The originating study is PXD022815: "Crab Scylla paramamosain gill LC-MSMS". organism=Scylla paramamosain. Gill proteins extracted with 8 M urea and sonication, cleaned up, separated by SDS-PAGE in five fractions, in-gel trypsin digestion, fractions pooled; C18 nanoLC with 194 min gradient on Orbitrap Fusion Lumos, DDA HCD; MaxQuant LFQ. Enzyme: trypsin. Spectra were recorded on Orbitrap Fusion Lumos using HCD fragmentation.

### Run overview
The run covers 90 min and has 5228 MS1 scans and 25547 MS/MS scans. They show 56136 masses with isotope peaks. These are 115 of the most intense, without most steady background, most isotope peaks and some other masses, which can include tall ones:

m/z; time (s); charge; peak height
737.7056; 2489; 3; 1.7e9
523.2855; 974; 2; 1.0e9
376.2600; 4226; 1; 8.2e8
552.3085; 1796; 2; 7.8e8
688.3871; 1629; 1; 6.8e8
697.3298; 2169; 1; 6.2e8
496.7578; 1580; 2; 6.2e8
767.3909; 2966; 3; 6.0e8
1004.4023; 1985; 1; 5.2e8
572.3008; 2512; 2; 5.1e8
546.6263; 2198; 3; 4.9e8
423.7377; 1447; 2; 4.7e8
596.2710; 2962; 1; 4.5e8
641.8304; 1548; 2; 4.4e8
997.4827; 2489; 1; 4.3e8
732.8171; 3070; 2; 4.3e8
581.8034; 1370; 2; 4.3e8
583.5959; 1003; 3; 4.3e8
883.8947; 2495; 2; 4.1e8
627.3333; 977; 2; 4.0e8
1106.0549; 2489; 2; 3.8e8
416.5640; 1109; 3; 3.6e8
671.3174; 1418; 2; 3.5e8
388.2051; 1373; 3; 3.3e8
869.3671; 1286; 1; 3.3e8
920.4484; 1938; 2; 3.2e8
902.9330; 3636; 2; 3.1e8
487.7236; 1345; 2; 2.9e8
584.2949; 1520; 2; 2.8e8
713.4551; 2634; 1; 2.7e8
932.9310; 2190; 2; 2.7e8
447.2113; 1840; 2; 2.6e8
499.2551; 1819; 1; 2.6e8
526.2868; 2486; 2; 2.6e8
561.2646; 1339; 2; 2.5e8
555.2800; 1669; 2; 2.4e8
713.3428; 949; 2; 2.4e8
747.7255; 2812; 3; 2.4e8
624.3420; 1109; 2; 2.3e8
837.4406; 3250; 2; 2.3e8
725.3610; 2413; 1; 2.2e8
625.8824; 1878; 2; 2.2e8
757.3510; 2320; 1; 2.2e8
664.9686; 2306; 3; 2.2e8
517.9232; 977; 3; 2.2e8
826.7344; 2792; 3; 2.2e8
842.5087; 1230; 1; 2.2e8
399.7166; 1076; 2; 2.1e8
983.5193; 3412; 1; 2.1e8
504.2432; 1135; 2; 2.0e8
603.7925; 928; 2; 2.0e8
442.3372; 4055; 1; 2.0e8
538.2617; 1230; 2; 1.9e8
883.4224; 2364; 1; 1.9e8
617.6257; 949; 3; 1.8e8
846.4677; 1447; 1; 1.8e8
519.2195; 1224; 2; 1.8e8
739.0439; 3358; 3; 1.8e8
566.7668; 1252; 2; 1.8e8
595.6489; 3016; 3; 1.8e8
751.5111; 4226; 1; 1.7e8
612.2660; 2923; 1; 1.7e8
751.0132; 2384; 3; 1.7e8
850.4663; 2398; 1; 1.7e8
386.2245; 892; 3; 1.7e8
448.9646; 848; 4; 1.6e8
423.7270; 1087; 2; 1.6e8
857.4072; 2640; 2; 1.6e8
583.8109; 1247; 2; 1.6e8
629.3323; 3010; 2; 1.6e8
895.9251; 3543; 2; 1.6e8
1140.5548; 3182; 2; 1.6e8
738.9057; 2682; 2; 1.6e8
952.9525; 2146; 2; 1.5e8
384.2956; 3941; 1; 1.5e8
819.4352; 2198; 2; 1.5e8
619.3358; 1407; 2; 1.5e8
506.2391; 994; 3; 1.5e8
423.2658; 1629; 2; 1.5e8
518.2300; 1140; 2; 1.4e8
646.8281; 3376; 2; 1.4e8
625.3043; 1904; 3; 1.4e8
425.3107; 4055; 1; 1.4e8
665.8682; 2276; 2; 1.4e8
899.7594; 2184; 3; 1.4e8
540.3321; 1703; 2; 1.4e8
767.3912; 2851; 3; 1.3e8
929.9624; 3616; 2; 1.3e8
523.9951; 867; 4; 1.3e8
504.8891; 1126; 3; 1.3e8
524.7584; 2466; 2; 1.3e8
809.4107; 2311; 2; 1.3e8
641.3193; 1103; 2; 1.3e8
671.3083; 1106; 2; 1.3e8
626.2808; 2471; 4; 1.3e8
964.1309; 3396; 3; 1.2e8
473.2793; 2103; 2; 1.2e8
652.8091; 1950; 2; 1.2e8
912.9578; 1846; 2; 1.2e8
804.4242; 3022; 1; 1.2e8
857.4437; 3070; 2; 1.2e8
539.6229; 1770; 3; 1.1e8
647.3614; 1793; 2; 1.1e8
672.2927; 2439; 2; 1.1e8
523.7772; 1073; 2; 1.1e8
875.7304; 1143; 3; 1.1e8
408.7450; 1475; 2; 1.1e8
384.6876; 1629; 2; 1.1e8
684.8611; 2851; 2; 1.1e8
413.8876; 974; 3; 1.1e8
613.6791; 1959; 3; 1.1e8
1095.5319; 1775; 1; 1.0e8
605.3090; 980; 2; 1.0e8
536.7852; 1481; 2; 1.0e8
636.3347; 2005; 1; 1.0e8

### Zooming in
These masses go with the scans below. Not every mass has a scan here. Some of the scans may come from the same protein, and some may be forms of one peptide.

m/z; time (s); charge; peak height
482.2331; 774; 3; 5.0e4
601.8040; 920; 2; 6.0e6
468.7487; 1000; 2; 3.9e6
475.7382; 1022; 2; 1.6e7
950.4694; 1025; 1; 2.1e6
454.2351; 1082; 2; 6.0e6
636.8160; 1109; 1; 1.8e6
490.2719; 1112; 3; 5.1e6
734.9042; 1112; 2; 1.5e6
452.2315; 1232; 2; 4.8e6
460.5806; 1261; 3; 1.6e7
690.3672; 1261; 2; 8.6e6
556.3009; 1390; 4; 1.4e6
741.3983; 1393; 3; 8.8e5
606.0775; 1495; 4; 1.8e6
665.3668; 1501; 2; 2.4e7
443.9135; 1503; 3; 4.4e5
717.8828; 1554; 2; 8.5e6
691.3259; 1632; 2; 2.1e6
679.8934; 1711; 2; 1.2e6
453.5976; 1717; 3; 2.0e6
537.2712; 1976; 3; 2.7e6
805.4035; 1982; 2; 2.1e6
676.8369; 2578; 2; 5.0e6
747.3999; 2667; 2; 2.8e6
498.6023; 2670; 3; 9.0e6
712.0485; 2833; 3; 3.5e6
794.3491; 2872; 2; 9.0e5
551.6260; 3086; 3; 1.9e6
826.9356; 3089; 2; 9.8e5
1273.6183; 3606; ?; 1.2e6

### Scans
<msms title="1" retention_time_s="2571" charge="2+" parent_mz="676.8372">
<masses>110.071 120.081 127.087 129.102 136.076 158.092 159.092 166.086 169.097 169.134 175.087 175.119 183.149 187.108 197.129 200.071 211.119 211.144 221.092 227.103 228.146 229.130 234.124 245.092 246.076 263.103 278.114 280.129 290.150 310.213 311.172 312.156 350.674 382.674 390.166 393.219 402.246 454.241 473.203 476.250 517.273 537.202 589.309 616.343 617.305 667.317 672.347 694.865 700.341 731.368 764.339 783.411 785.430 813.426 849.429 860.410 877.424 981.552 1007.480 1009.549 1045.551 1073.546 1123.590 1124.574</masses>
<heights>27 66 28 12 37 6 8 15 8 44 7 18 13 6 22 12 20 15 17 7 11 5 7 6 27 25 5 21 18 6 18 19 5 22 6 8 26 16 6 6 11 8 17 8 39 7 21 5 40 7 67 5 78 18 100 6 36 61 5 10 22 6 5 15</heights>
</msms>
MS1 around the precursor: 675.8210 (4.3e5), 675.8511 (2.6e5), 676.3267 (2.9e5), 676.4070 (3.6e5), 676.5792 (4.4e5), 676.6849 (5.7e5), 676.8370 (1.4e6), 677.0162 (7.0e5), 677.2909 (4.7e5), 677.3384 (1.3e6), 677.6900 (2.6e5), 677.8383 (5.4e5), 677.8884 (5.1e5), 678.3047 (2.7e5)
Ions assigned: 166.086 is y1; 280.129 is y2; 476.250 is y4; 228.146 is b2; 454.241 is b4; 617.305 is b5; 764.339 is b6; 382.674 is b6++; 877.424 is b7; 1073.546 is b9; 263.103 is y2-NH3; 211.119 is b2-NH3; 700.341 is b6-CH4SO; 813.426 is b7-CH4SO; 1009.549 is b9-CH4SO; 1123.590 is b10-CH4SO; 589.309 is a5; 849.429 is a7; 1045.551 is a9; 310.213 is int(IPV); 311.172 is int(PVN); 390.166 is int(PEY); 537.202 is int(PEYM(ox)); 120.081 is F immonium; 136.076 is Y immonium
Likeliest peptide: ARPEYM(ox)IPVNF - 0.99
From: Alpha-1,4 glucan phosphorylase (O3P69_009645, A0AAW0SUC6)

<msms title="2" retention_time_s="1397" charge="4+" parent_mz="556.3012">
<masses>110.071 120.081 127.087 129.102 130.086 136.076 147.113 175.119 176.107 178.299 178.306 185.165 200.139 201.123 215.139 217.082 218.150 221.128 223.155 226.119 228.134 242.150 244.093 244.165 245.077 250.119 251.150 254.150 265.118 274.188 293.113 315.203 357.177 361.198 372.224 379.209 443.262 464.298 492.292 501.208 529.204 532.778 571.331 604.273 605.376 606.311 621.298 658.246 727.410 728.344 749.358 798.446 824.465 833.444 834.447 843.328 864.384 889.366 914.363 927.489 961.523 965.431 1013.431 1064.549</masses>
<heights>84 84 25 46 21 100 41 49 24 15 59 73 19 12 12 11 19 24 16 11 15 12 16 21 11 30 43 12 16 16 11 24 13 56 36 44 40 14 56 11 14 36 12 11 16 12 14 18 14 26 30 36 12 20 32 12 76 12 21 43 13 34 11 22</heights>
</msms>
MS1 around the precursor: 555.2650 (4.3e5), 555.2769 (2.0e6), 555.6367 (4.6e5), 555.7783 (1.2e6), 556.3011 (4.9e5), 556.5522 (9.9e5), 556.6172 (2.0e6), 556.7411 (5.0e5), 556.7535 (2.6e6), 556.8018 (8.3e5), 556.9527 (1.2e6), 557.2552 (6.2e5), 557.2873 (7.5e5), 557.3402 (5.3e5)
Ions assigned: 147.113 is y1; 218.150 is y2; 824.465 is y7; 961.523 is y8; 251.150 is b2; 379.209 is b3; 492.292 is b4; 605.376 is b5; 129.102 is y1-H2O; 130.086 is y1-NH3; 200.139 is y2-H2O; 201.123 is y2-NH3; 361.198 is b3-H2O; 223.155 is a2; 464.298 is a4; 357.177 is int(EIN); 110.071 is H immonium; 136.076 is Y immonium
Likeliest peptide: HLQIIYEINHHHLQEVAK - 0.90
From: Alpha-1,4 glucan phosphorylase (O3P69_009645, A0AAW0SUC6)
Likely also present: VIDEFHEANAVAGPAK (3+, m/z 556.62): 315.203 is y3; 372.224 is y4; 443.262 is y5; 727.410 is y8; 798.446 is y9; 927.489 is y10; 1064.549 is y11

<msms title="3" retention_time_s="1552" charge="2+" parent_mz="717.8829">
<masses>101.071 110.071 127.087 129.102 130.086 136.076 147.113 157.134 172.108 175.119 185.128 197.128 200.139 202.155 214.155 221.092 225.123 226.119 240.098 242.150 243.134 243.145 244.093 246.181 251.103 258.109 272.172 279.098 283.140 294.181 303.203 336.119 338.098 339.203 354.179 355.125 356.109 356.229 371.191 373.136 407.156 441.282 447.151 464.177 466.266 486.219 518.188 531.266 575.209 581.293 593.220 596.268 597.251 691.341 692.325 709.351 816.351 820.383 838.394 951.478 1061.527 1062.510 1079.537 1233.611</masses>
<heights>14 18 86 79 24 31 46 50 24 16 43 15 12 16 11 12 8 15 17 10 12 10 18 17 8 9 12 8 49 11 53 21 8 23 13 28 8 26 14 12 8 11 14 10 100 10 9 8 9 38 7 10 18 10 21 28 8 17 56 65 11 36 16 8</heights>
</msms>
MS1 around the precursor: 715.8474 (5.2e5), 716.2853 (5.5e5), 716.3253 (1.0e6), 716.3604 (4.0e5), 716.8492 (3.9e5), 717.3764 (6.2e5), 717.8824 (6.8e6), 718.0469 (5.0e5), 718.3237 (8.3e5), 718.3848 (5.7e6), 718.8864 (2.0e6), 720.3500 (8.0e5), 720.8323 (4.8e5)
Ions assigned: 147.113 is y1; 246.181 is y2; 303.203 is y3; 466.266 is y4; 581.293 is y5; 709.351 is y6; 838.394 is y7; 951.478 is y8; 1079.537 is y9; 185.128 is b2; 356.229 is b3; 129.102 is y1-H2O; 130.086 is y1-NH3; 691.341 is y6-H2O; 692.325 is y6-NH3; 820.383 is y7-H2O; 1061.527 is y9-H2O; 1062.510 is y9-NH3; 531.266 is y9-H2O++; 1233.611 is y10-NH3; 339.203 is b3-NH3; 157.134 is a2; 214.155 is int(QL-CO); 221.092 is int(YG); 225.123 is int(LE-H2O); 240.098 is int(EQ-H2O); 242.150 is int(QL); 243.134 is int(LE); 243.145 is int(AK(carb)); 244.093 is int(QD); 251.103 is int(DY-CO); 258.109 is int(EQ); 279.098 is int(DY); 336.119 is int(DYG); 355.125 is int(EQD-H2O); 371.191 is int(QLE); 373.136 is int(EQD); 407.156 is int(QDY); 464.177 is int(QDYG); 486.219 is int(LEQD); 101.071 is Q immonium; 136.076 is Y immonium
Likeliest peptide: LAK(carb)QLEQDYGVK - 0.90
From: Alpha-1,4 glucan phosphorylase (O3P69_009645, A0AAW0SUC6)

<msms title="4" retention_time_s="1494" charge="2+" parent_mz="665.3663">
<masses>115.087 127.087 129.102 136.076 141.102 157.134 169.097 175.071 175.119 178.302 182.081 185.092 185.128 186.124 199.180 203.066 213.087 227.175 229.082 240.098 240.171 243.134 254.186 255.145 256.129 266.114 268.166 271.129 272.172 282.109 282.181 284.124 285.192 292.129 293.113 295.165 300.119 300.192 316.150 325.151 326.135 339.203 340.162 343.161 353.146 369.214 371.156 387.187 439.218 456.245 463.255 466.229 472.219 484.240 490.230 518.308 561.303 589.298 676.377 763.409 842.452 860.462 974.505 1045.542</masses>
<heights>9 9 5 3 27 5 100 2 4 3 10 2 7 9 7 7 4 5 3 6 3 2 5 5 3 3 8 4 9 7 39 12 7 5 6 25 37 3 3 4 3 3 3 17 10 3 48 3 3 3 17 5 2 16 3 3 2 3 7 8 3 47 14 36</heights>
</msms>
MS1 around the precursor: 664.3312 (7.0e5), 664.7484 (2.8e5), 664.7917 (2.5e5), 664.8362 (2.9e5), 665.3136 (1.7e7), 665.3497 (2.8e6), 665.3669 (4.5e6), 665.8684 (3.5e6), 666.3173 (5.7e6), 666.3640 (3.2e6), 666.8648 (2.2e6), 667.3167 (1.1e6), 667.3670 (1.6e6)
Ions assigned: 175.119 is y1; 272.172 is y2; 518.308 is y4; 676.377 is y6; 763.409 is y7; 860.462 is y8; 974.505 is y9; 1045.542 is y10; 285.192 is b2; 255.145 is y2-NH3; 842.452 is y8-H2O; 268.166 is b2-NH3; 339.203 is b3-NH3; 343.161 is int(PSGT); 490.230 is int(PSGTF); 589.298 is int(PSGTFV)
Likeliest peptide: IK(carb)ANPSGTFVPR - 0.85
From: Alpha-1,4 glucan phosphorylase (O3P69_009645, A0AAW0SUC6)

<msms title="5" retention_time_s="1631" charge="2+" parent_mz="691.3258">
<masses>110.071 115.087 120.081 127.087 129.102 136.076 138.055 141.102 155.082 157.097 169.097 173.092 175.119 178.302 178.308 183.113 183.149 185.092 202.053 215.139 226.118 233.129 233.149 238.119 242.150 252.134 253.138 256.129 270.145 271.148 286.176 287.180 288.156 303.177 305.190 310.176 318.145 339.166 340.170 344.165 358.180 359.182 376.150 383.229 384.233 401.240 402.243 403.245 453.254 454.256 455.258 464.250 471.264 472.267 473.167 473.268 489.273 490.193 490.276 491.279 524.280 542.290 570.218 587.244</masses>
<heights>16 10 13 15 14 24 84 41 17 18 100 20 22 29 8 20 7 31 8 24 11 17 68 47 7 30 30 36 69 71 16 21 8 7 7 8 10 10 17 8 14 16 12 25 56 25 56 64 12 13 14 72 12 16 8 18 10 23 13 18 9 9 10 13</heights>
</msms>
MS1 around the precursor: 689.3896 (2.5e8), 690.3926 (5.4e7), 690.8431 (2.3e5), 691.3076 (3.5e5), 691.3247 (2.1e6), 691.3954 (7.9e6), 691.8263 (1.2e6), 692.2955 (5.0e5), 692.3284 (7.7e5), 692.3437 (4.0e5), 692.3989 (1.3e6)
Ions assigned: 310.176 is y2; 464.250 is y4; 129.102 is y1-H2O; 155.082 is b2-CH4SO; 252.134 is b3-CH4SO; 136.076 is Y immonium
Likeliest peptide: AM(ox)PYDNPIPGYK - 0.30
From: Alpha-1,4 glucan phosphorylase (O3P69_009645, A0AAW0SUC6), if the peptide is right

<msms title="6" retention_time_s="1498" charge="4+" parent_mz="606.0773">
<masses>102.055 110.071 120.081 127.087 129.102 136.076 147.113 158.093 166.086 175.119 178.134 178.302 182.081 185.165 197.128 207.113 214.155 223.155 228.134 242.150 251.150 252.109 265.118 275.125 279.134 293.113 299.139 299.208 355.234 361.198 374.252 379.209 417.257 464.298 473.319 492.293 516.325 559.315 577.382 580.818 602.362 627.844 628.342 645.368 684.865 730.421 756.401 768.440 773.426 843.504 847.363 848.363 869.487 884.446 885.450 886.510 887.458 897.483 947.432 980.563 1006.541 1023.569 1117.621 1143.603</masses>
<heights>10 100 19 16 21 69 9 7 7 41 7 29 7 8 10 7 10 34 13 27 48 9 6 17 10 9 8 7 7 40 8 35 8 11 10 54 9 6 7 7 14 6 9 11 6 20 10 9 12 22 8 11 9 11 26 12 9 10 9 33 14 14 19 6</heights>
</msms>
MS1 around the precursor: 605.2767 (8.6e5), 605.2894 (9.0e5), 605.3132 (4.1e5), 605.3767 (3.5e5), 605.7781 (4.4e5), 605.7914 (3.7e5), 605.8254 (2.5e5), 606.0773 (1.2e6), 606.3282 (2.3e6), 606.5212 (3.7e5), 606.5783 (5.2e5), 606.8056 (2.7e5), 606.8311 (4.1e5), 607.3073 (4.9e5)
Ions assigned: no assignments
Likeliest peptide: unidentified

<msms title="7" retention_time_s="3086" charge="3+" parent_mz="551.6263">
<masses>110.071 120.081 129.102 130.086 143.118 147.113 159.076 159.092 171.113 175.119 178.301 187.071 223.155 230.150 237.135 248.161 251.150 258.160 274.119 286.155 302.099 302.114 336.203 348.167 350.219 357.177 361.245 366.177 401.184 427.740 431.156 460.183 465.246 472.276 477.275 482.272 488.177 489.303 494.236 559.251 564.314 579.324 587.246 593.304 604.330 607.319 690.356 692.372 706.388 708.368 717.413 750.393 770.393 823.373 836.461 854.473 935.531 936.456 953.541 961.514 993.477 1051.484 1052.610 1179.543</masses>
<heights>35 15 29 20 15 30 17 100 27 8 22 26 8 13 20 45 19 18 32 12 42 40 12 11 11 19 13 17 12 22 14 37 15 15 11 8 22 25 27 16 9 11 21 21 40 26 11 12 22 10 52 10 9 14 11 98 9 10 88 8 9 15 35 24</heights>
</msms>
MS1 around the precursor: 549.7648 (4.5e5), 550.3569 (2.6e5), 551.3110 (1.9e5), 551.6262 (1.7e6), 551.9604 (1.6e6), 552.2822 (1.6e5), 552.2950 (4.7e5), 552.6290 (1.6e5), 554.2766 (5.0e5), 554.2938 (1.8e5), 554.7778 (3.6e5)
Ions assigned: 147.113 is y1; 248.161 is y2; 361.245 is y3; 489.303 is y4; 604.330 is y5; 717.413 is y6; 854.473 is y7; 427.740 is y7++; 953.541 is y8; 477.275 is y8++; 1052.610 is y9; 770.393 is y13++; 171.113 is b2; 936.456 is b8; 129.102 is y1-H2O; 130.086 is y1-NH3; 230.150 is y2-H2O; 472.276 is y4-NH3; 836.461 is y7-H2O; 935.531 is y8-H2O; 143.118 is a2; 159.076 is int(GE-CO); 187.071 is int(GE); 223.155 is int(HL-CO); 237.135 is int(VH); 251.150 is int(HL); 258.160 is int(WV-CO); 274.119 is int(DW-CO); 286.155 is int(WV); 302.099 is int(GED); 302.114 is int(DW); 336.203 is int(VVH); 350.219 is int(VHL); 357.177 is int(LDQ); 366.177 is int(HLD); 401.184 is int(DWV); 431.156 is int(EDW); 465.246 is int(VHLD); 488.177 is int(GEDW); 494.236 is int(HLDQ); 110.071 is H immonium; 159.092 is W immonium
Likeliest peptide: IGEDWVVHLDQLTK - 0.99
From: Alpha-1,4 glucan phosphorylase (O3P69_009645, A0AAW0SUC6)

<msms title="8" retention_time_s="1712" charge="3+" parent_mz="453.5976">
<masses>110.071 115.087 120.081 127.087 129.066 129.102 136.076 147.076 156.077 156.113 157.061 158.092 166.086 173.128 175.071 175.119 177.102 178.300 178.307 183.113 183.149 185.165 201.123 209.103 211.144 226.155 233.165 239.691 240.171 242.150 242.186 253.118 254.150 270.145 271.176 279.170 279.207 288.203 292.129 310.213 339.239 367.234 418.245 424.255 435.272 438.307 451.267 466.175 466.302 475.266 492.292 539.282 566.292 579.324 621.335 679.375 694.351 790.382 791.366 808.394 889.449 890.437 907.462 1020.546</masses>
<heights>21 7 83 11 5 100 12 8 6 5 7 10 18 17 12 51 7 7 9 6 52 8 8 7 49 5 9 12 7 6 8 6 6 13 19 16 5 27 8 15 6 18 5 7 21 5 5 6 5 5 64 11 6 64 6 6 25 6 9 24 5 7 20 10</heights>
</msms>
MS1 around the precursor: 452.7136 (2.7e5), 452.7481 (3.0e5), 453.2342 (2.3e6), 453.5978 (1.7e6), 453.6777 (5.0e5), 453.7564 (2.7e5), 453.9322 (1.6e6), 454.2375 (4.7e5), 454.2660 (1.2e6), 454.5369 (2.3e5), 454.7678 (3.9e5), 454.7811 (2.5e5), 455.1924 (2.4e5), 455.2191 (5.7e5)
Ions assigned: 175.119 is y1; 288.203 is y2; 435.272 is y3; 492.292 is y4; 579.324 is y5; 694.351 is y6; 808.394 is y7; 907.462 is y8; 1020.546 is y9; 242.186 is b2; 339.239 is b3; 158.092 is y1-NH3; 271.176 is y2-NH3; 418.245 is y3-NH3; 475.266 is y4-NH3; 790.382 is y7-H2O; 791.366 is y7-NH3; 889.449 is y8-H2O; 890.437 is y8-NH3; 183.149 is int(PL-CO); 211.144 is int(PL); 226.155 is int(KP); 292.129 is int(SGF); 310.213 is int(PLV); 424.255 is int(PLVN); 438.307 is int(KPLV); 539.282 is int(PLVND); 120.081 is F immonium
Likeliest peptide: LKPLVNDSGFIR - 0.98
From: Alpha-1,4 glucan phosphorylase (O3P69_009645, A0AAW0SUC6)

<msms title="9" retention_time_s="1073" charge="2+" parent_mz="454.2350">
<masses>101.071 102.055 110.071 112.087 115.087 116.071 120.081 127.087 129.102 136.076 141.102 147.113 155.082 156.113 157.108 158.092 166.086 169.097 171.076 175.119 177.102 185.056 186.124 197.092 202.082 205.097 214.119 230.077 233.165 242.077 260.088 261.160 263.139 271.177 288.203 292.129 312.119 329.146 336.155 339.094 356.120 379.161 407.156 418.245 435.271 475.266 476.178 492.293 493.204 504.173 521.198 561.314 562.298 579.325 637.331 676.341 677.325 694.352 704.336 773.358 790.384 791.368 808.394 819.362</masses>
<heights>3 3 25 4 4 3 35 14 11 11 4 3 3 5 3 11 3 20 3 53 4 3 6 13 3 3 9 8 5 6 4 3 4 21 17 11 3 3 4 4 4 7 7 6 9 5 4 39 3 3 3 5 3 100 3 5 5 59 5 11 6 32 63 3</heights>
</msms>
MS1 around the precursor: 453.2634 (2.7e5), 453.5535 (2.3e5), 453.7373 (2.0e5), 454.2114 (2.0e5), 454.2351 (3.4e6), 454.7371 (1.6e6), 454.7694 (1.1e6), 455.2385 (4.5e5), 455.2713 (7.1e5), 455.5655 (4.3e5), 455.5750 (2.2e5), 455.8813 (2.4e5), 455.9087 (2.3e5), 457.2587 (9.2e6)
Relative to scan 8, this peptide measures about 451.32 Da lighter. Recurring here: that scan's y1, y2, y3, y4, y5, y6 and y7.
Ions assigned: 175.119 is y1; 288.203 is y2; 435.271 is y3; 492.293 is y4; 579.325 is y5; 694.352 is y6; 808.394 is y7; 214.119 is b2; 329.146 is b3; 157.108 is y1-H2O; 158.092 is y1-NH3; 271.177 is y2-NH3; 418.245 is y3-NH3; 475.266 is y4-NH3; 561.314 is y5-H2O; 562.298 is y5-NH3; 676.341 is y6-H2O; 677.325 is y6-NH3; 790.384 is y7-H2O; 791.368 is y7-NH3; 197.092 is b2-NH3; 312.119 is b3-NH3; 186.124 is a2; 177.102 is int(GF-CO); 202.082 is int(ND-CO); 205.097 is int(GF); 230.077 is int(ND); 233.165 is int(FI-CO); 242.077 is int(DSG-H2O); 260.088 is int(DSG); 261.160 is int(FI); 292.129 is int(SGF); 407.156 is int(DSGF); 112.087 is R-NH3 immonium; 120.081 is F immonium
Likeliest peptide: VNDSGFIR - 0.99
From: Alpha-1,4 glucan phosphorylase (O3P69_009645, A0AAW0SUC6)

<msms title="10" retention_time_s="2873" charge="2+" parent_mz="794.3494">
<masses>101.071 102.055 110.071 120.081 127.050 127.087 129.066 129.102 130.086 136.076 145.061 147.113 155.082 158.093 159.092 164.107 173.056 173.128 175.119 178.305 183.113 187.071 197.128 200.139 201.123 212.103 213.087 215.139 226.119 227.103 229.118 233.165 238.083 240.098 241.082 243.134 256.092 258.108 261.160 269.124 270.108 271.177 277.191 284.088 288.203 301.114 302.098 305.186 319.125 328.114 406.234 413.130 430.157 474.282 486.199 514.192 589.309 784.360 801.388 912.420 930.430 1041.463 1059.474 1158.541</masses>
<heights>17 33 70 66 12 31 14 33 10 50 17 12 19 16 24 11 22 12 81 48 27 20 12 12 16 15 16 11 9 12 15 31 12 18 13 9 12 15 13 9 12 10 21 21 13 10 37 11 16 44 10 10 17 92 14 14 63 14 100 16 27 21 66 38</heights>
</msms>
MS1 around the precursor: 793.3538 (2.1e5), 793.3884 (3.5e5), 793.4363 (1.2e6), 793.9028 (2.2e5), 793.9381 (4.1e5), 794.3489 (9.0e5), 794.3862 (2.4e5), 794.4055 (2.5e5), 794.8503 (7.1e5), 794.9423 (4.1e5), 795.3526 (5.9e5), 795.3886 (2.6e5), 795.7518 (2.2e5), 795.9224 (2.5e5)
Ions assigned: 175.119 is y1; 288.203 is y2; 474.282 is y3; 589.309 is y4; 801.388 is y6; 930.430 is y7; 1059.474 is y8; 1158.541 is y9; 173.056 is b2; 302.098 is b3; 430.157 is b4; 158.093 is y1-NH3; 271.177 is y2-NH3; 784.360 is y6-NH3; 912.420 is y7-H2O; 1041.463 is y8-H2O; 284.088 is b3-H2O; 413.130 is b4-NH3; 145.061 is a2; 187.071 is int(GE); 201.123 is int(VE-CO); 213.087 is int(PD); 227.103 is int(EP); 229.118 is int(VE); 240.098 is int(EQ-H2O); 258.108 is int(EQ); 328.114 is int(PDD); 514.192 is int(PDDW); 101.071 is Q immonium; 102.055 is E immonium; 159.092 is W immonium
Likeliest peptide: N(deam)GEQVEEPDDWLR - 0.98
From: Alpha-1,4 glucan phosphorylase (O3P69_009645, A0AAW0SUC6)

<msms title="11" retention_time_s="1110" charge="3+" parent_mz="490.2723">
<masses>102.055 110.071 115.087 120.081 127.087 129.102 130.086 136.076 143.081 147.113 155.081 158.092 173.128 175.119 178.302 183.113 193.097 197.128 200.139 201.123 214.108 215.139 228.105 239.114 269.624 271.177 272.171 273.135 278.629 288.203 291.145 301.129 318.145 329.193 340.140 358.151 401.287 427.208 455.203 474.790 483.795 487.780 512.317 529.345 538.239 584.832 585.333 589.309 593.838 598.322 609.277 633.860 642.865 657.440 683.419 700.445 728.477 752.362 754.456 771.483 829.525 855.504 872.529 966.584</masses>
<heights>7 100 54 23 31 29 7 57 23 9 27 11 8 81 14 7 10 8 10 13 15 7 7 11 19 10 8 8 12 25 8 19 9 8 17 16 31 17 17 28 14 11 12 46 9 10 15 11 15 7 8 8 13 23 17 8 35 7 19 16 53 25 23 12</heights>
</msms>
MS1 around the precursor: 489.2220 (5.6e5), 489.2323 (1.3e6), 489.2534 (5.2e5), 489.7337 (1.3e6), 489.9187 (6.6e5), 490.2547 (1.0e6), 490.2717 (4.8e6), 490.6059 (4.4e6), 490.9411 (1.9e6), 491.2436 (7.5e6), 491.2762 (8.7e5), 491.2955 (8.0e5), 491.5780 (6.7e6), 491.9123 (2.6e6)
Ions assigned: no assignments
Likeliest peptide: unassigned

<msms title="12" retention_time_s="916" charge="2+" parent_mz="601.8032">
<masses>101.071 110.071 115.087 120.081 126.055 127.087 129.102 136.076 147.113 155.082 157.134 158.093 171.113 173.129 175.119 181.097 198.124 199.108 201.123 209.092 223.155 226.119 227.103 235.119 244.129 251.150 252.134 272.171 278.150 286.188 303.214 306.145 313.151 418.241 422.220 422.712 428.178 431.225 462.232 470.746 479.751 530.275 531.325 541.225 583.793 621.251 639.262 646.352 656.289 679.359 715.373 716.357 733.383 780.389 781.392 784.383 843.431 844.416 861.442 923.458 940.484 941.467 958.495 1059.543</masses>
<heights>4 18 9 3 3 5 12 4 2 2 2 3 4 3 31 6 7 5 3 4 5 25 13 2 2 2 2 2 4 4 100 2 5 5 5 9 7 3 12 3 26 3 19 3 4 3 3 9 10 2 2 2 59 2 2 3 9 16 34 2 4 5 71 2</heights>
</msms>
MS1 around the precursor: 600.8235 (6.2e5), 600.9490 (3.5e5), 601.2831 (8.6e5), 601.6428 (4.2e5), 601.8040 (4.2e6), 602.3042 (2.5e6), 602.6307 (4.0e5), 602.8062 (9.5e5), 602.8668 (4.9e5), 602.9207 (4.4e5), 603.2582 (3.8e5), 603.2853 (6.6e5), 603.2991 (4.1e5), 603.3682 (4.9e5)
Ions assigned: 175.119 is y1; 303.214 is y2; 418.241 is y3; 531.325 is y4; 646.352 is y5; 733.383 is y6; 861.442 is y7; 431.225 is y7++; 958.495 is y8; 479.751 is y8++; 1059.543 is y9; 530.275 is y9++; 158.093 is y1-NH3; 286.188 is y2-NH3; 715.373 is y6-H2O; 716.357 is y6-NH3; 843.431 is y7-H2O; 844.416 is y7-NH3; 422.220 is y7-H2O++; 422.712 is y7-NH3++; 940.484 is y8-H2O; 941.467 is y8-NH3; 470.746 is y8-H2O++; 227.103 is b2-H2O; 171.113 is int(TP-CO); 181.097 is int(TP-H2O); 198.124 is int(PQ-CO); 199.108 is int(TP); 226.119 is int(PQ); 244.129 is int(DK); 313.151 is int(PQS); 428.178 is int(PQSD); 656.289 is int(PQSDLD); 101.071 is Q immonium
Likeliest peptide: (ac)-TTPQSDLDKR - 0.99
From: Alpha-1,4 glucan phosphorylase (O3P69_009645, A0AAW0SUC6)

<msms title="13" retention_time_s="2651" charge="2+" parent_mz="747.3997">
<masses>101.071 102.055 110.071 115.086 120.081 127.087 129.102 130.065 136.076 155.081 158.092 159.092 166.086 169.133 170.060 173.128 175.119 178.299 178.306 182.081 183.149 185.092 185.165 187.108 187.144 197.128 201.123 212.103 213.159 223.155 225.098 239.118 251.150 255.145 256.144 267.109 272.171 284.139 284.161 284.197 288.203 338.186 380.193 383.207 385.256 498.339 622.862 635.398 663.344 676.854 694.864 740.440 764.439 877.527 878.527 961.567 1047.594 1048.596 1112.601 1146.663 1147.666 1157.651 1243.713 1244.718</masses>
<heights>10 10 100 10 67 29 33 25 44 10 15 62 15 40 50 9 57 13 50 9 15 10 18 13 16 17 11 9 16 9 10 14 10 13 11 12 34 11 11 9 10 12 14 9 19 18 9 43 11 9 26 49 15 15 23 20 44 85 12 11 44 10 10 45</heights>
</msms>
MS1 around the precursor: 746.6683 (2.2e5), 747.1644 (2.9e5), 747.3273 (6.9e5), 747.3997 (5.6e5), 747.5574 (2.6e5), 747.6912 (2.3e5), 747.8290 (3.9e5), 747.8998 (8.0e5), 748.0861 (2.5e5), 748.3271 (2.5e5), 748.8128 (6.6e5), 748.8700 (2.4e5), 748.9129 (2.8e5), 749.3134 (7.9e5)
Ions assigned: 175.119 is y1; 272.171 is y2; 385.256 is y3; 498.339 is y4; 635.398 is y5; 764.439 is y6; 877.527 is y7; 284.139 is b2; 383.207 is b3; 158.092 is y1-NH3; 255.145 is y2-NH3; 1047.594 is y9-CH4SO; 1146.663 is y10-CH4SO; 1243.713 is y11-CH4SO; 256.144 is a2; 284.161 is int(PVS); 380.193 is int(LEH); 102.055 is E immonium; 110.071 is H immonium; 159.092 is W immonium
Likeliest peptide: WPVSM(ox)LEHILPR - 0.99
From: Alpha-1,4 glucan phosphorylase (O3P69_009645, A0AAW0SUC6)

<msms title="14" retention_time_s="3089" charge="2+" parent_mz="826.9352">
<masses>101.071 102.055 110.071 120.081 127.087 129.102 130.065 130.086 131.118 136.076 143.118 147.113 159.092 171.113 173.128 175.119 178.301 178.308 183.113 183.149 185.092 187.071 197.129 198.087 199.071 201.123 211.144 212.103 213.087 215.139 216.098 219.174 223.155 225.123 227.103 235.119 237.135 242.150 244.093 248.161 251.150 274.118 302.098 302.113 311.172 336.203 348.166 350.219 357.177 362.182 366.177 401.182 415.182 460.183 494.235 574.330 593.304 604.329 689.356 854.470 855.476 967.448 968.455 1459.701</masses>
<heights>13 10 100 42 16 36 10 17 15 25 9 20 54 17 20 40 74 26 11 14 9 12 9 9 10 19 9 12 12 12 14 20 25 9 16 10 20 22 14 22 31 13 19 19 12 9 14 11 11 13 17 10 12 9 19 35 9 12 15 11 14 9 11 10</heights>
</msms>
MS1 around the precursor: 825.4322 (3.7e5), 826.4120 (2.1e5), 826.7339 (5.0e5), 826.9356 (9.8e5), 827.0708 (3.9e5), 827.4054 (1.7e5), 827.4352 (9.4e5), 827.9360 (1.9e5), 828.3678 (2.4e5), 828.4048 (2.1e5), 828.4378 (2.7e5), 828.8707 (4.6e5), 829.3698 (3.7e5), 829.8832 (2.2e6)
The same neutral mass as scan 7, at another charge and at about the same time. Shared peaks include that scan's b2, y1, y2, y5 and y7.
Ions assigned: 147.113 is y1; 248.161 is y2; 604.329 is y5; 854.470 is y7; 171.113 is b2; 415.182 is b4; 129.102 is y1-H2O; 130.086 is y1-NH3; 143.118 is a2; 302.098 is int(GED); 336.203 is int(VVH); 350.219 is int(VHL); 357.177 is int(LDQ); 366.177 is int(HLD); 401.182 is int(DWV); 494.235 is int(HLDQ); 101.071 is Q immonium; 102.055 is E immonium; 110.071 is H immonium; 159.092 is W immonium
Likeliest peptide: IGEDWVVHLDQLTK - 0.90
From: Alpha-1,4 glucan phosphorylase (O3P69_009645, A0AAW0SUC6)

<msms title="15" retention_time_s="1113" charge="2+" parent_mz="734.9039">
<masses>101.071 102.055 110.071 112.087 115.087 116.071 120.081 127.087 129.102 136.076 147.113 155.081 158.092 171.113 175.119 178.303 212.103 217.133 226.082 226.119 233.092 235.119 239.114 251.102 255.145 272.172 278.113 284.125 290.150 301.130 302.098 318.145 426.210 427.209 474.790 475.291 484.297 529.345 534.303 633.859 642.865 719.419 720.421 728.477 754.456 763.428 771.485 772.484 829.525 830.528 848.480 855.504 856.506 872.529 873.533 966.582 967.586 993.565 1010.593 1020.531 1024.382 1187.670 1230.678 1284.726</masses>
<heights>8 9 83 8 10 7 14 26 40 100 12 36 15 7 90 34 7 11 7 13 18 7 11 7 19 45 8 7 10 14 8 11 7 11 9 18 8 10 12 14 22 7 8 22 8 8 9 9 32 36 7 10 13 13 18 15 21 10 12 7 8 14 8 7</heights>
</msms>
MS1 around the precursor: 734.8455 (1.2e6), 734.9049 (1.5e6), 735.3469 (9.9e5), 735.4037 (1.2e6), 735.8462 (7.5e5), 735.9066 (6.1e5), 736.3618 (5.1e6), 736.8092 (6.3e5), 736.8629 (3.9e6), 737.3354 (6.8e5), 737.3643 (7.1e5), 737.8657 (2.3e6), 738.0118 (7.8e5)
Ions assigned: no assignments
Likeliest peptide: unknown

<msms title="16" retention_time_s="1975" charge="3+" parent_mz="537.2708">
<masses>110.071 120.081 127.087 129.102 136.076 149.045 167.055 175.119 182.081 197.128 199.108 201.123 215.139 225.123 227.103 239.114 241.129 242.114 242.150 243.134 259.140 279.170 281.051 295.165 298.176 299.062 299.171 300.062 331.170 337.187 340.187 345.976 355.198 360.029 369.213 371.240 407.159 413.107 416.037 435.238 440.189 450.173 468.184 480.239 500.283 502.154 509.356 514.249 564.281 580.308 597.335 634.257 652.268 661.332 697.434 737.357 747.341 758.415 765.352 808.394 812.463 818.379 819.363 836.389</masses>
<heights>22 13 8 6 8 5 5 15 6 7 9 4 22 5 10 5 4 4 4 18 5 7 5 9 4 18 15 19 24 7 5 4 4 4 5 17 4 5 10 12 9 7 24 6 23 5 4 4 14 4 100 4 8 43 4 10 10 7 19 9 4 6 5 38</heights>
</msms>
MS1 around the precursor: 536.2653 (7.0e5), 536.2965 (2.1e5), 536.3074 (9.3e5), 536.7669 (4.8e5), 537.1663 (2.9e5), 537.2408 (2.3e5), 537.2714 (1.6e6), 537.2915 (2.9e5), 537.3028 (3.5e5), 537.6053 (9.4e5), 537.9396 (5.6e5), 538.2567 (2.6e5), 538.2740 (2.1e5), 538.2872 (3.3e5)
Ions assigned: 175.119 is y1; 435.238 is y3; 564.281 is y4; 661.332 is y5; 331.170 is y5++; 468.184 is b4; 652.268 is b6; 765.352 is b7; 836.389 is b8; 371.240 is y3-CH4SO; 500.283 is y4-CH4SO; 597.335 is y5-CH4SO; 299.171 is y5-CH4SO++; 450.173 is b4-H2O; 634.257 is b6-H2O; 747.341 is b7-H2O; 818.379 is b8-H2O; 819.363 is b8-NH3; 440.189 is a4; 737.357 is a7; 808.394 is a8; 298.176 is int(PSL); 340.187 is int(IPE); 369.213 is int(PSLA); 110.071 is H immonium
Likeliest peptide: NDTHPSLAIPELM(ox)R - 0.99
From: Alpha-1,4 glucan phosphorylase (O3P69_009645, A0AAW0SUC6)

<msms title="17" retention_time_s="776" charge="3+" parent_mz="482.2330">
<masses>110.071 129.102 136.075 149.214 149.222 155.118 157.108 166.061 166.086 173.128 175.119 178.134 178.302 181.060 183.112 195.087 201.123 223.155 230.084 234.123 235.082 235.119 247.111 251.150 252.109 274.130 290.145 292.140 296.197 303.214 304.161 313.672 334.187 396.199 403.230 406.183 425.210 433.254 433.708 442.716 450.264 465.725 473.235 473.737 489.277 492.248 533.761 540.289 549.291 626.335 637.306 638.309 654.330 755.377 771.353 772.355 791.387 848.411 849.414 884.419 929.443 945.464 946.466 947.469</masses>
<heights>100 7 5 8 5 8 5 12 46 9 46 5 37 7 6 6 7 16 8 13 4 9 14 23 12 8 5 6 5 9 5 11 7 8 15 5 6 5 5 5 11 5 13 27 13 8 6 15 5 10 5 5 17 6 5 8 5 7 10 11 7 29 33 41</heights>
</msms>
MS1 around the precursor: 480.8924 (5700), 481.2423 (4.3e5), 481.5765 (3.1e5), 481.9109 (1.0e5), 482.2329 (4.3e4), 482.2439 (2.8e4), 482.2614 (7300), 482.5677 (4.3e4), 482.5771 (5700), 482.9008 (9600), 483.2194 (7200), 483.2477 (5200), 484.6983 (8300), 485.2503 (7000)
Ions assigned: 175.119 is y1; 303.214 is y2; 489.277 is y4; 626.335 is y5; 313.672 is y5++; 755.377 is y6; 884.419 is y7; 442.716 is y7++; 492.248 is y8++; 157.108 is y1-H2O; 433.708 is y7-H2O++; 110.071 is H immonium
Likeliest peptide: NM(ox)SLVEEHGEKR - 0.99
From: Alpha-1,4 glucan phosphorylase (O3P69_009645, A0AAW0SUC6)

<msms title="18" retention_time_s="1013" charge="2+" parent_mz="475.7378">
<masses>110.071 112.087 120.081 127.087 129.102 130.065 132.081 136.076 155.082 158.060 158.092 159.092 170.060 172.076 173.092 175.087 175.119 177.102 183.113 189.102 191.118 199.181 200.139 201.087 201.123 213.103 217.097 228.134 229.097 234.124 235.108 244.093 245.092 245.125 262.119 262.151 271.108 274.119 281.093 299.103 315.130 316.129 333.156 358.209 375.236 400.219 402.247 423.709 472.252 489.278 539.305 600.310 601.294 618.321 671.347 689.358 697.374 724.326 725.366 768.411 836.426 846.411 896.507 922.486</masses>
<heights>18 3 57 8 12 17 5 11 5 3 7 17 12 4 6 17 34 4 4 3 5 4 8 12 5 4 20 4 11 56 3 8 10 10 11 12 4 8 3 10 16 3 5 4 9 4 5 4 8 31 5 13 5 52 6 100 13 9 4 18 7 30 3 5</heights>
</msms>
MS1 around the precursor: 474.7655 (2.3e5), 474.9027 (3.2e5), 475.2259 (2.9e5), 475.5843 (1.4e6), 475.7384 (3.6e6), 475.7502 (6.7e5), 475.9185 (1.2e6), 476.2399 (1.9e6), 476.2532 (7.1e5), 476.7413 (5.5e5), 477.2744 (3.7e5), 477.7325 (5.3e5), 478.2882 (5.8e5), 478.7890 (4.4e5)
Ions assigned: 175.119 is y1; 262.151 is y2; 375.236 is y3; 489.278 is y4; 618.321 is y5; 689.358 is y6; 836.426 is y7; 262.119 is b2; 333.156 is b3; 158.092 is y1-NH3; 245.125 is y2-NH3; 358.209 is y3-NH3; 472.252 is y4-NH3; 600.310 is y5-H2O; 601.294 is y5-NH3; 671.347 is y6-H2O; 245.092 is b2-NH3; 316.129 is b3-NH3; 234.124 is a2; 173.092 is int(AE-CO); 183.113 is int(IS-H2O); 200.139 is int(NI-CO); 201.087 is int(AE); 201.123 is int(IS); 228.134 is int(NI); 244.093 is int(EN); 315.130 is int(AEN); 112.087 is R-NH3 immonium; 120.081 is F immonium
Likeliest peptide: NFAENISR - 0.99
From: Alpha-1,4 glucan phosphorylase (O3P69_009645, A0AAW0SUC6)

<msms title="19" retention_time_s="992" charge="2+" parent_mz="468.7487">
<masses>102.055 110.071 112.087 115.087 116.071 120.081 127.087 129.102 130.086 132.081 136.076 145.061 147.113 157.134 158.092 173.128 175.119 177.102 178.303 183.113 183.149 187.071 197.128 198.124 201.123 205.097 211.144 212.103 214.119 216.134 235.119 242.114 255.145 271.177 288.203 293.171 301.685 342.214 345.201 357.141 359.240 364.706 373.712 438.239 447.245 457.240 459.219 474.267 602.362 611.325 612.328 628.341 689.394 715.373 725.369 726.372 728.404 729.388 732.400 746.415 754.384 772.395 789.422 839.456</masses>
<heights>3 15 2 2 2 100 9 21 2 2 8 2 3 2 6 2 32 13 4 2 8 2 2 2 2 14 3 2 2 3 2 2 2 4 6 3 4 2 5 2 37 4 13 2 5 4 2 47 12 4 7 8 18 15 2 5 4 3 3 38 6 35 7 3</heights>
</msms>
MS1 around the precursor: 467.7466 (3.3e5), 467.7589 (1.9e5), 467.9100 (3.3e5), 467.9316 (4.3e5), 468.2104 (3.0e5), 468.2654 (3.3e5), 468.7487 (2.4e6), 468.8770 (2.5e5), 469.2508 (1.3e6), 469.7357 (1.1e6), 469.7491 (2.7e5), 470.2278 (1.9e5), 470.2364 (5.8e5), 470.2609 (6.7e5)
Ions assigned: no assignments
Likeliest peptide: no peptide assigned

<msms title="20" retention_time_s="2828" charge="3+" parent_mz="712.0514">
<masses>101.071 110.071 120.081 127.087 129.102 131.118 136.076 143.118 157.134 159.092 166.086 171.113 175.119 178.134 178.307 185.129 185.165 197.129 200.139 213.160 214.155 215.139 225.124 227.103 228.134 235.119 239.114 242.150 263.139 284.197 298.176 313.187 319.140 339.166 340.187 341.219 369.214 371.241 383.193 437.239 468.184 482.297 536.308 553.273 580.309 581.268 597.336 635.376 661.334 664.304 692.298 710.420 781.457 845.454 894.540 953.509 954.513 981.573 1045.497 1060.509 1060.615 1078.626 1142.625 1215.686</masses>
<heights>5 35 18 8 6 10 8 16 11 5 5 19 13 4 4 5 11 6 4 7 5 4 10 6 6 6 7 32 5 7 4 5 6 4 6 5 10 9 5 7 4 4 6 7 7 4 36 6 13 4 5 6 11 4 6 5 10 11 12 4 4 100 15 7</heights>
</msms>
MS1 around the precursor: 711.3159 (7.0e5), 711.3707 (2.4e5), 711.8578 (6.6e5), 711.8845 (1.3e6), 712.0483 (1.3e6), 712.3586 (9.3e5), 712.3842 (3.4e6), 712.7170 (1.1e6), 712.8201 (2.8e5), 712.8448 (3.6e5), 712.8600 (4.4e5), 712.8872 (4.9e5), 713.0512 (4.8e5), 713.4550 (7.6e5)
Ions assigned: 175.119 is y1; 661.334 is y5; 845.454 is y7; 1142.625 is y10; 171.113 is b2; 284.197 is b3; 371.241 is y3-CH4SO; 597.336 is y5-CH4SO; 710.420 is y6-CH4SO; 781.457 is y7-CH4SO; 894.540 is y8-CH4SO; 981.573 is y9-CH4SO; 1078.626 is y10-CH4SO; 1215.686 is y11-CH4SO; 143.118 is a2; 101.071 is Q immonium; 110.071 is H immonium
Likeliest peptide: VAIQLNDTHPSLAIPELM(ox)R - 0.50
From: Alpha-1,4 glucan phosphorylase (O3P69_009645, A0AAW0SUC6), if the peptide is right

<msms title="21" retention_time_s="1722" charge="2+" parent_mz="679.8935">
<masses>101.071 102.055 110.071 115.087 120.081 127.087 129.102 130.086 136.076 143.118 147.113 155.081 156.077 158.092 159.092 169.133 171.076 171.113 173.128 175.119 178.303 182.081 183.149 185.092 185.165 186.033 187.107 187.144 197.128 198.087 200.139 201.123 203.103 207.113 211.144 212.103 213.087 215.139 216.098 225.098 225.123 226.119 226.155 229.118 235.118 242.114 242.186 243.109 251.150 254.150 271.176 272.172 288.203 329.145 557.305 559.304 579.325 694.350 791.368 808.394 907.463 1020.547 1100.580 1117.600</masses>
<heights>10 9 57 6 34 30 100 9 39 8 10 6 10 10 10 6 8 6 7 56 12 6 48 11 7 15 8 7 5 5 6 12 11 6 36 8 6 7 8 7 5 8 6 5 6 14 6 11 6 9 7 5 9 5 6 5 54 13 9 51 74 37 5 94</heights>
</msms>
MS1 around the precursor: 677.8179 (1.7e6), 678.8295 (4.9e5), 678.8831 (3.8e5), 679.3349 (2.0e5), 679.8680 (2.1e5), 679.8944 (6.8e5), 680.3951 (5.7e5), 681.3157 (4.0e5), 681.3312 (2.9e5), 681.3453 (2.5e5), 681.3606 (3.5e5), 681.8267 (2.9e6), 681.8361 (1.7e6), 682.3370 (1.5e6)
The same neutral mass as scan 8, at another charge and at about the same time. Shared peaks include scan 8's b2, y1, y2, y5, y6, y7, y8 and y9.
Ions assigned: 175.119 is y1; 288.203 is y2; 579.325 is y5; 694.350 is y6; 808.394 is y7; 907.463 is y8; 1020.547 is y9; 1117.600 is y10; 559.304 is y10++; 242.186 is b2; 158.092 is y1-NH3; 271.176 is y2-NH3; 791.368 is y7-NH3; 1100.580 is y10-NH3; 183.149 is int(PL-CO); 211.144 is int(PL); 226.155 is int(KP); 329.145 is int(VND); 120.081 is F immonium
Likeliest peptide: LKPLVNDSGFIR - 0.99
From: Alpha-1,4 glucan phosphorylase (O3P69_009645, A0AAW0SUC6)

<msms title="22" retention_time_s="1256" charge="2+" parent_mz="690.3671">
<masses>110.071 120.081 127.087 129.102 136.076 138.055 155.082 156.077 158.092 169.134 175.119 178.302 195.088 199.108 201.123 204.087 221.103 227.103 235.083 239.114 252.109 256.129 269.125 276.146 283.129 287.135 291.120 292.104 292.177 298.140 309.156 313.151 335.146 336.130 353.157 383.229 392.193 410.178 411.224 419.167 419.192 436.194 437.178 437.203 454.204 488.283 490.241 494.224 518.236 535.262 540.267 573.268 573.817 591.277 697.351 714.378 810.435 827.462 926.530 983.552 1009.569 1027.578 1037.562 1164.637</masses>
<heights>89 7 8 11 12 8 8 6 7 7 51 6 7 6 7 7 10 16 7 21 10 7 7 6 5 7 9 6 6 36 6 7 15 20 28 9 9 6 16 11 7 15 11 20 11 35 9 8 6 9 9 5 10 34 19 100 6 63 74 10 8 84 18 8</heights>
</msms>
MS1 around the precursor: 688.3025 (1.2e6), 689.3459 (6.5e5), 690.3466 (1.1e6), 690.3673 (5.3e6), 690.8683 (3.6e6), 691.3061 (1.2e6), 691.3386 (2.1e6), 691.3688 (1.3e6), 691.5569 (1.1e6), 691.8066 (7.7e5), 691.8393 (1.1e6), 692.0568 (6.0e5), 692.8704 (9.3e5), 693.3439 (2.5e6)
Ions assigned: 175.119 is y1; 488.283 is y4; 714.378 is y6; 827.462 is y7; 926.530 is y8; 1027.578 is y9; 1164.637 is y10; 353.157 is b3; 454.204 is b4; 158.092 is y1-NH3; 287.135 is y2-NH3; 697.351 is y6-NH3; 810.435 is y7-NH3; 1009.569 is y9-H2O; 573.817 is y10-H2O++; 335.146 is b3-H2O; 336.130 is b3-NH3; 436.194 is b4-H2O; 437.178 is b4-NH3; 535.262 is b5-H2O; 199.108 is int(PE-CO); 201.123 is int(TV); 221.103 is int(HT-H2O); 227.103 is int(PE); 239.114 is int(HT); 252.109 is int(NH); 298.140 is int(PEA); 411.224 is int(LPEA); 540.267 is int(PEALE); 110.071 is H immonium
Likeliest peptide: TNHTVLPEALER - 0.99
From: Alpha-1,4 glucan phosphorylase (O3P69_009645, A0AAW0SUC6)

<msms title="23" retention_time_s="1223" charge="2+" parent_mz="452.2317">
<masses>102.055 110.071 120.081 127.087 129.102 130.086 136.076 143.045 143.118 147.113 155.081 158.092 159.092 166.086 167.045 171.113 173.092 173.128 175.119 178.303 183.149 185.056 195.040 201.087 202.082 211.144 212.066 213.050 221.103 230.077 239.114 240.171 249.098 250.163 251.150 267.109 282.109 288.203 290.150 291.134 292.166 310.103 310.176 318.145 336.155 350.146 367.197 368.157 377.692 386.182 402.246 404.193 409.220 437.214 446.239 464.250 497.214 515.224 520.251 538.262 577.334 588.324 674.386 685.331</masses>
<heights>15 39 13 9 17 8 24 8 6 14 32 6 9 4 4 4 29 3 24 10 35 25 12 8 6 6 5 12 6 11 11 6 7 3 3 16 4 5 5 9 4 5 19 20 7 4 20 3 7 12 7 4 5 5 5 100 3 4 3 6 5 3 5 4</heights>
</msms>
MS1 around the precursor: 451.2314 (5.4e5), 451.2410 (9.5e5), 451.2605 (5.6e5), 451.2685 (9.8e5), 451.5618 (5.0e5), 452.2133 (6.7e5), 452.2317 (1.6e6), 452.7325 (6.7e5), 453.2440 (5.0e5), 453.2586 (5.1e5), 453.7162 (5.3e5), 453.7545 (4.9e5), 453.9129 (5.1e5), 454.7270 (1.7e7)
Ions assigned: 147.113 is y1; 310.176 is y2; 367.197 is y3; 464.250 is y4; 577.334 is y5; 674.386 is y6; 230.077 is b2; 129.102 is y1-H2O; 130.086 is y1-NH3; 292.166 is y2-H2O; 446.239 is y4-H2O; 212.066 is b2-H2O; 213.050 is b2-NH3; 310.103 is b3-NH3; 202.082 is a2; 318.145 is int(PGY); 136.076 is Y immonium
Likeliest peptide: DNPIPGYK - 0.99
From: Alpha-1,4 glucan phosphorylase (O3P69_009645, A0AAW0SUC6)

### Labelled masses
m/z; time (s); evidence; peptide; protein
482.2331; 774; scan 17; NM(ox)SLVEEHGEKR; Alpha-1,4 glucan phosphorylase (A0AAW0SUC6)
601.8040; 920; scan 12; (ac)-TTPQSDLDKR; Alpha-1,4 glucan phosphorylase (A0AAW0SUC6)
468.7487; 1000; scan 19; no label; -
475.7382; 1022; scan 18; NFAENISR; Alpha-1,4 glucan phosphorylase (A0AAW0SUC6)
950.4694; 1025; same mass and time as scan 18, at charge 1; NFAENISR; Alpha-1,4 glucan phosphorylase (A0AAW0SUC6)
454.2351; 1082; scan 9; VNDSGFIR; Alpha-1,4 glucan phosphorylase (A0AAW0SUC6)
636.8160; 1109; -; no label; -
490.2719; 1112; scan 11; no label; -
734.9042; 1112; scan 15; no label; -
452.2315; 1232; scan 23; DNPIPGYK; Alpha-1,4 glucan phosphorylase (A0AAW0SUC6)
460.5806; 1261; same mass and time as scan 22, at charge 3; TNHTVLPEALER; Alpha-1,4 glucan phosphorylase (A0AAW0SUC6)
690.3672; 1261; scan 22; TNHTVLPEALER; Alpha-1,4 glucan phosphorylase (A0AAW0SUC6)
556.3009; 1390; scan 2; HLQIIYEINHHHLQEVAK; Alpha-1,4 glucan phosphorylase (A0AAW0SUC6)
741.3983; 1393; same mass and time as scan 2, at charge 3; HLQIIYEINHHHLQEVAK; Alpha-1,4 glucan phosphorylase (A0AAW0SUC6)
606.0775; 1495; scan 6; no label; -
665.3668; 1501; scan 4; IK(carb)ANPSGTFVPR; Alpha-1,4 glucan phosphorylase (A0AAW0SUC6)
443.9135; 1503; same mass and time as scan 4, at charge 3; IK(carb)ANPSGTFVPR; Alpha-1,4 glucan phosphorylase (A0AAW0SUC6)
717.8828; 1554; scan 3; LAK(carb)QLEQDYGVK; Alpha-1,4 glucan phosphorylase (A0AAW0SUC6)
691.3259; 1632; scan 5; AM(ox)PYDNPIPGYK (only a guess); Alpha-1,4 glucan phosphorylase (A0AAW0SUC6), if the peptide is right
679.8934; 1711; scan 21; LKPLVNDSGFIR; Alpha-1,4 glucan phosphorylase (A0AAW0SUC6)
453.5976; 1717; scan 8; LKPLVNDSGFIR; Alpha-1,4 glucan phosphorylase (A0AAW0SUC6)
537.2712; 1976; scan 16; NDTHPSLAIPELM(ox)R; Alpha-1,4 glucan phosphorylase (A0AAW0SUC6)
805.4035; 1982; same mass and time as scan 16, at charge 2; NDTHPSLAIPELM(ox)R; Alpha-1,4 glucan phosphorylase (A0AAW0SUC6)
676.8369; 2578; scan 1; ARPEYM(ox)IPVNF; Alpha-1,4 glucan phosphorylase (A0AAW0SUC6)
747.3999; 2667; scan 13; WPVSM(ox)LEHILPR; Alpha-1,4 glucan phosphorylase (A0AAW0SUC6)
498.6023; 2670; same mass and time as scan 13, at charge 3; WPVSM(ox)LEHILPR; Alpha-1,4 glucan phosphorylase (A0AAW0SUC6)
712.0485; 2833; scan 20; VAIQLNDTHPSLAIPELM(ox)R (uncertain); Alpha-1,4 glucan phosphorylase (A0AAW0SUC6), if the peptide is right
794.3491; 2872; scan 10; N(deam)GEQVEEPDDWLR; Alpha-1,4 glucan phosphorylase (A0AAW0SUC6)
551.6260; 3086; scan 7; IGEDWVVHLDQLTK; Alpha-1,4 glucan phosphorylase (A0AAW0SUC6)
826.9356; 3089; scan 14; IGEDWVVHLDQLTK; Alpha-1,4 glucan phosphorylase (A0AAW0SUC6)
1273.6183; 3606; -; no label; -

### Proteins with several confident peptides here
- Scans 1, 2, 3, 4, 7, 8, 9, 10, 12, 13, 14, 16, 17, 18, 21, 22 and 23: 15 peptides of Alpha-1,4 glucan phosphorylase (O3P69_009645, A0AAW0SUC6). These scans cover residues 2-11, 173-185, 193-203, 228-235, 271-278, 339-352, 376-417, 428-439, 508-533, 546-557 and 591-602 of its 849 residues. Scans 5 and 20 may belong here too.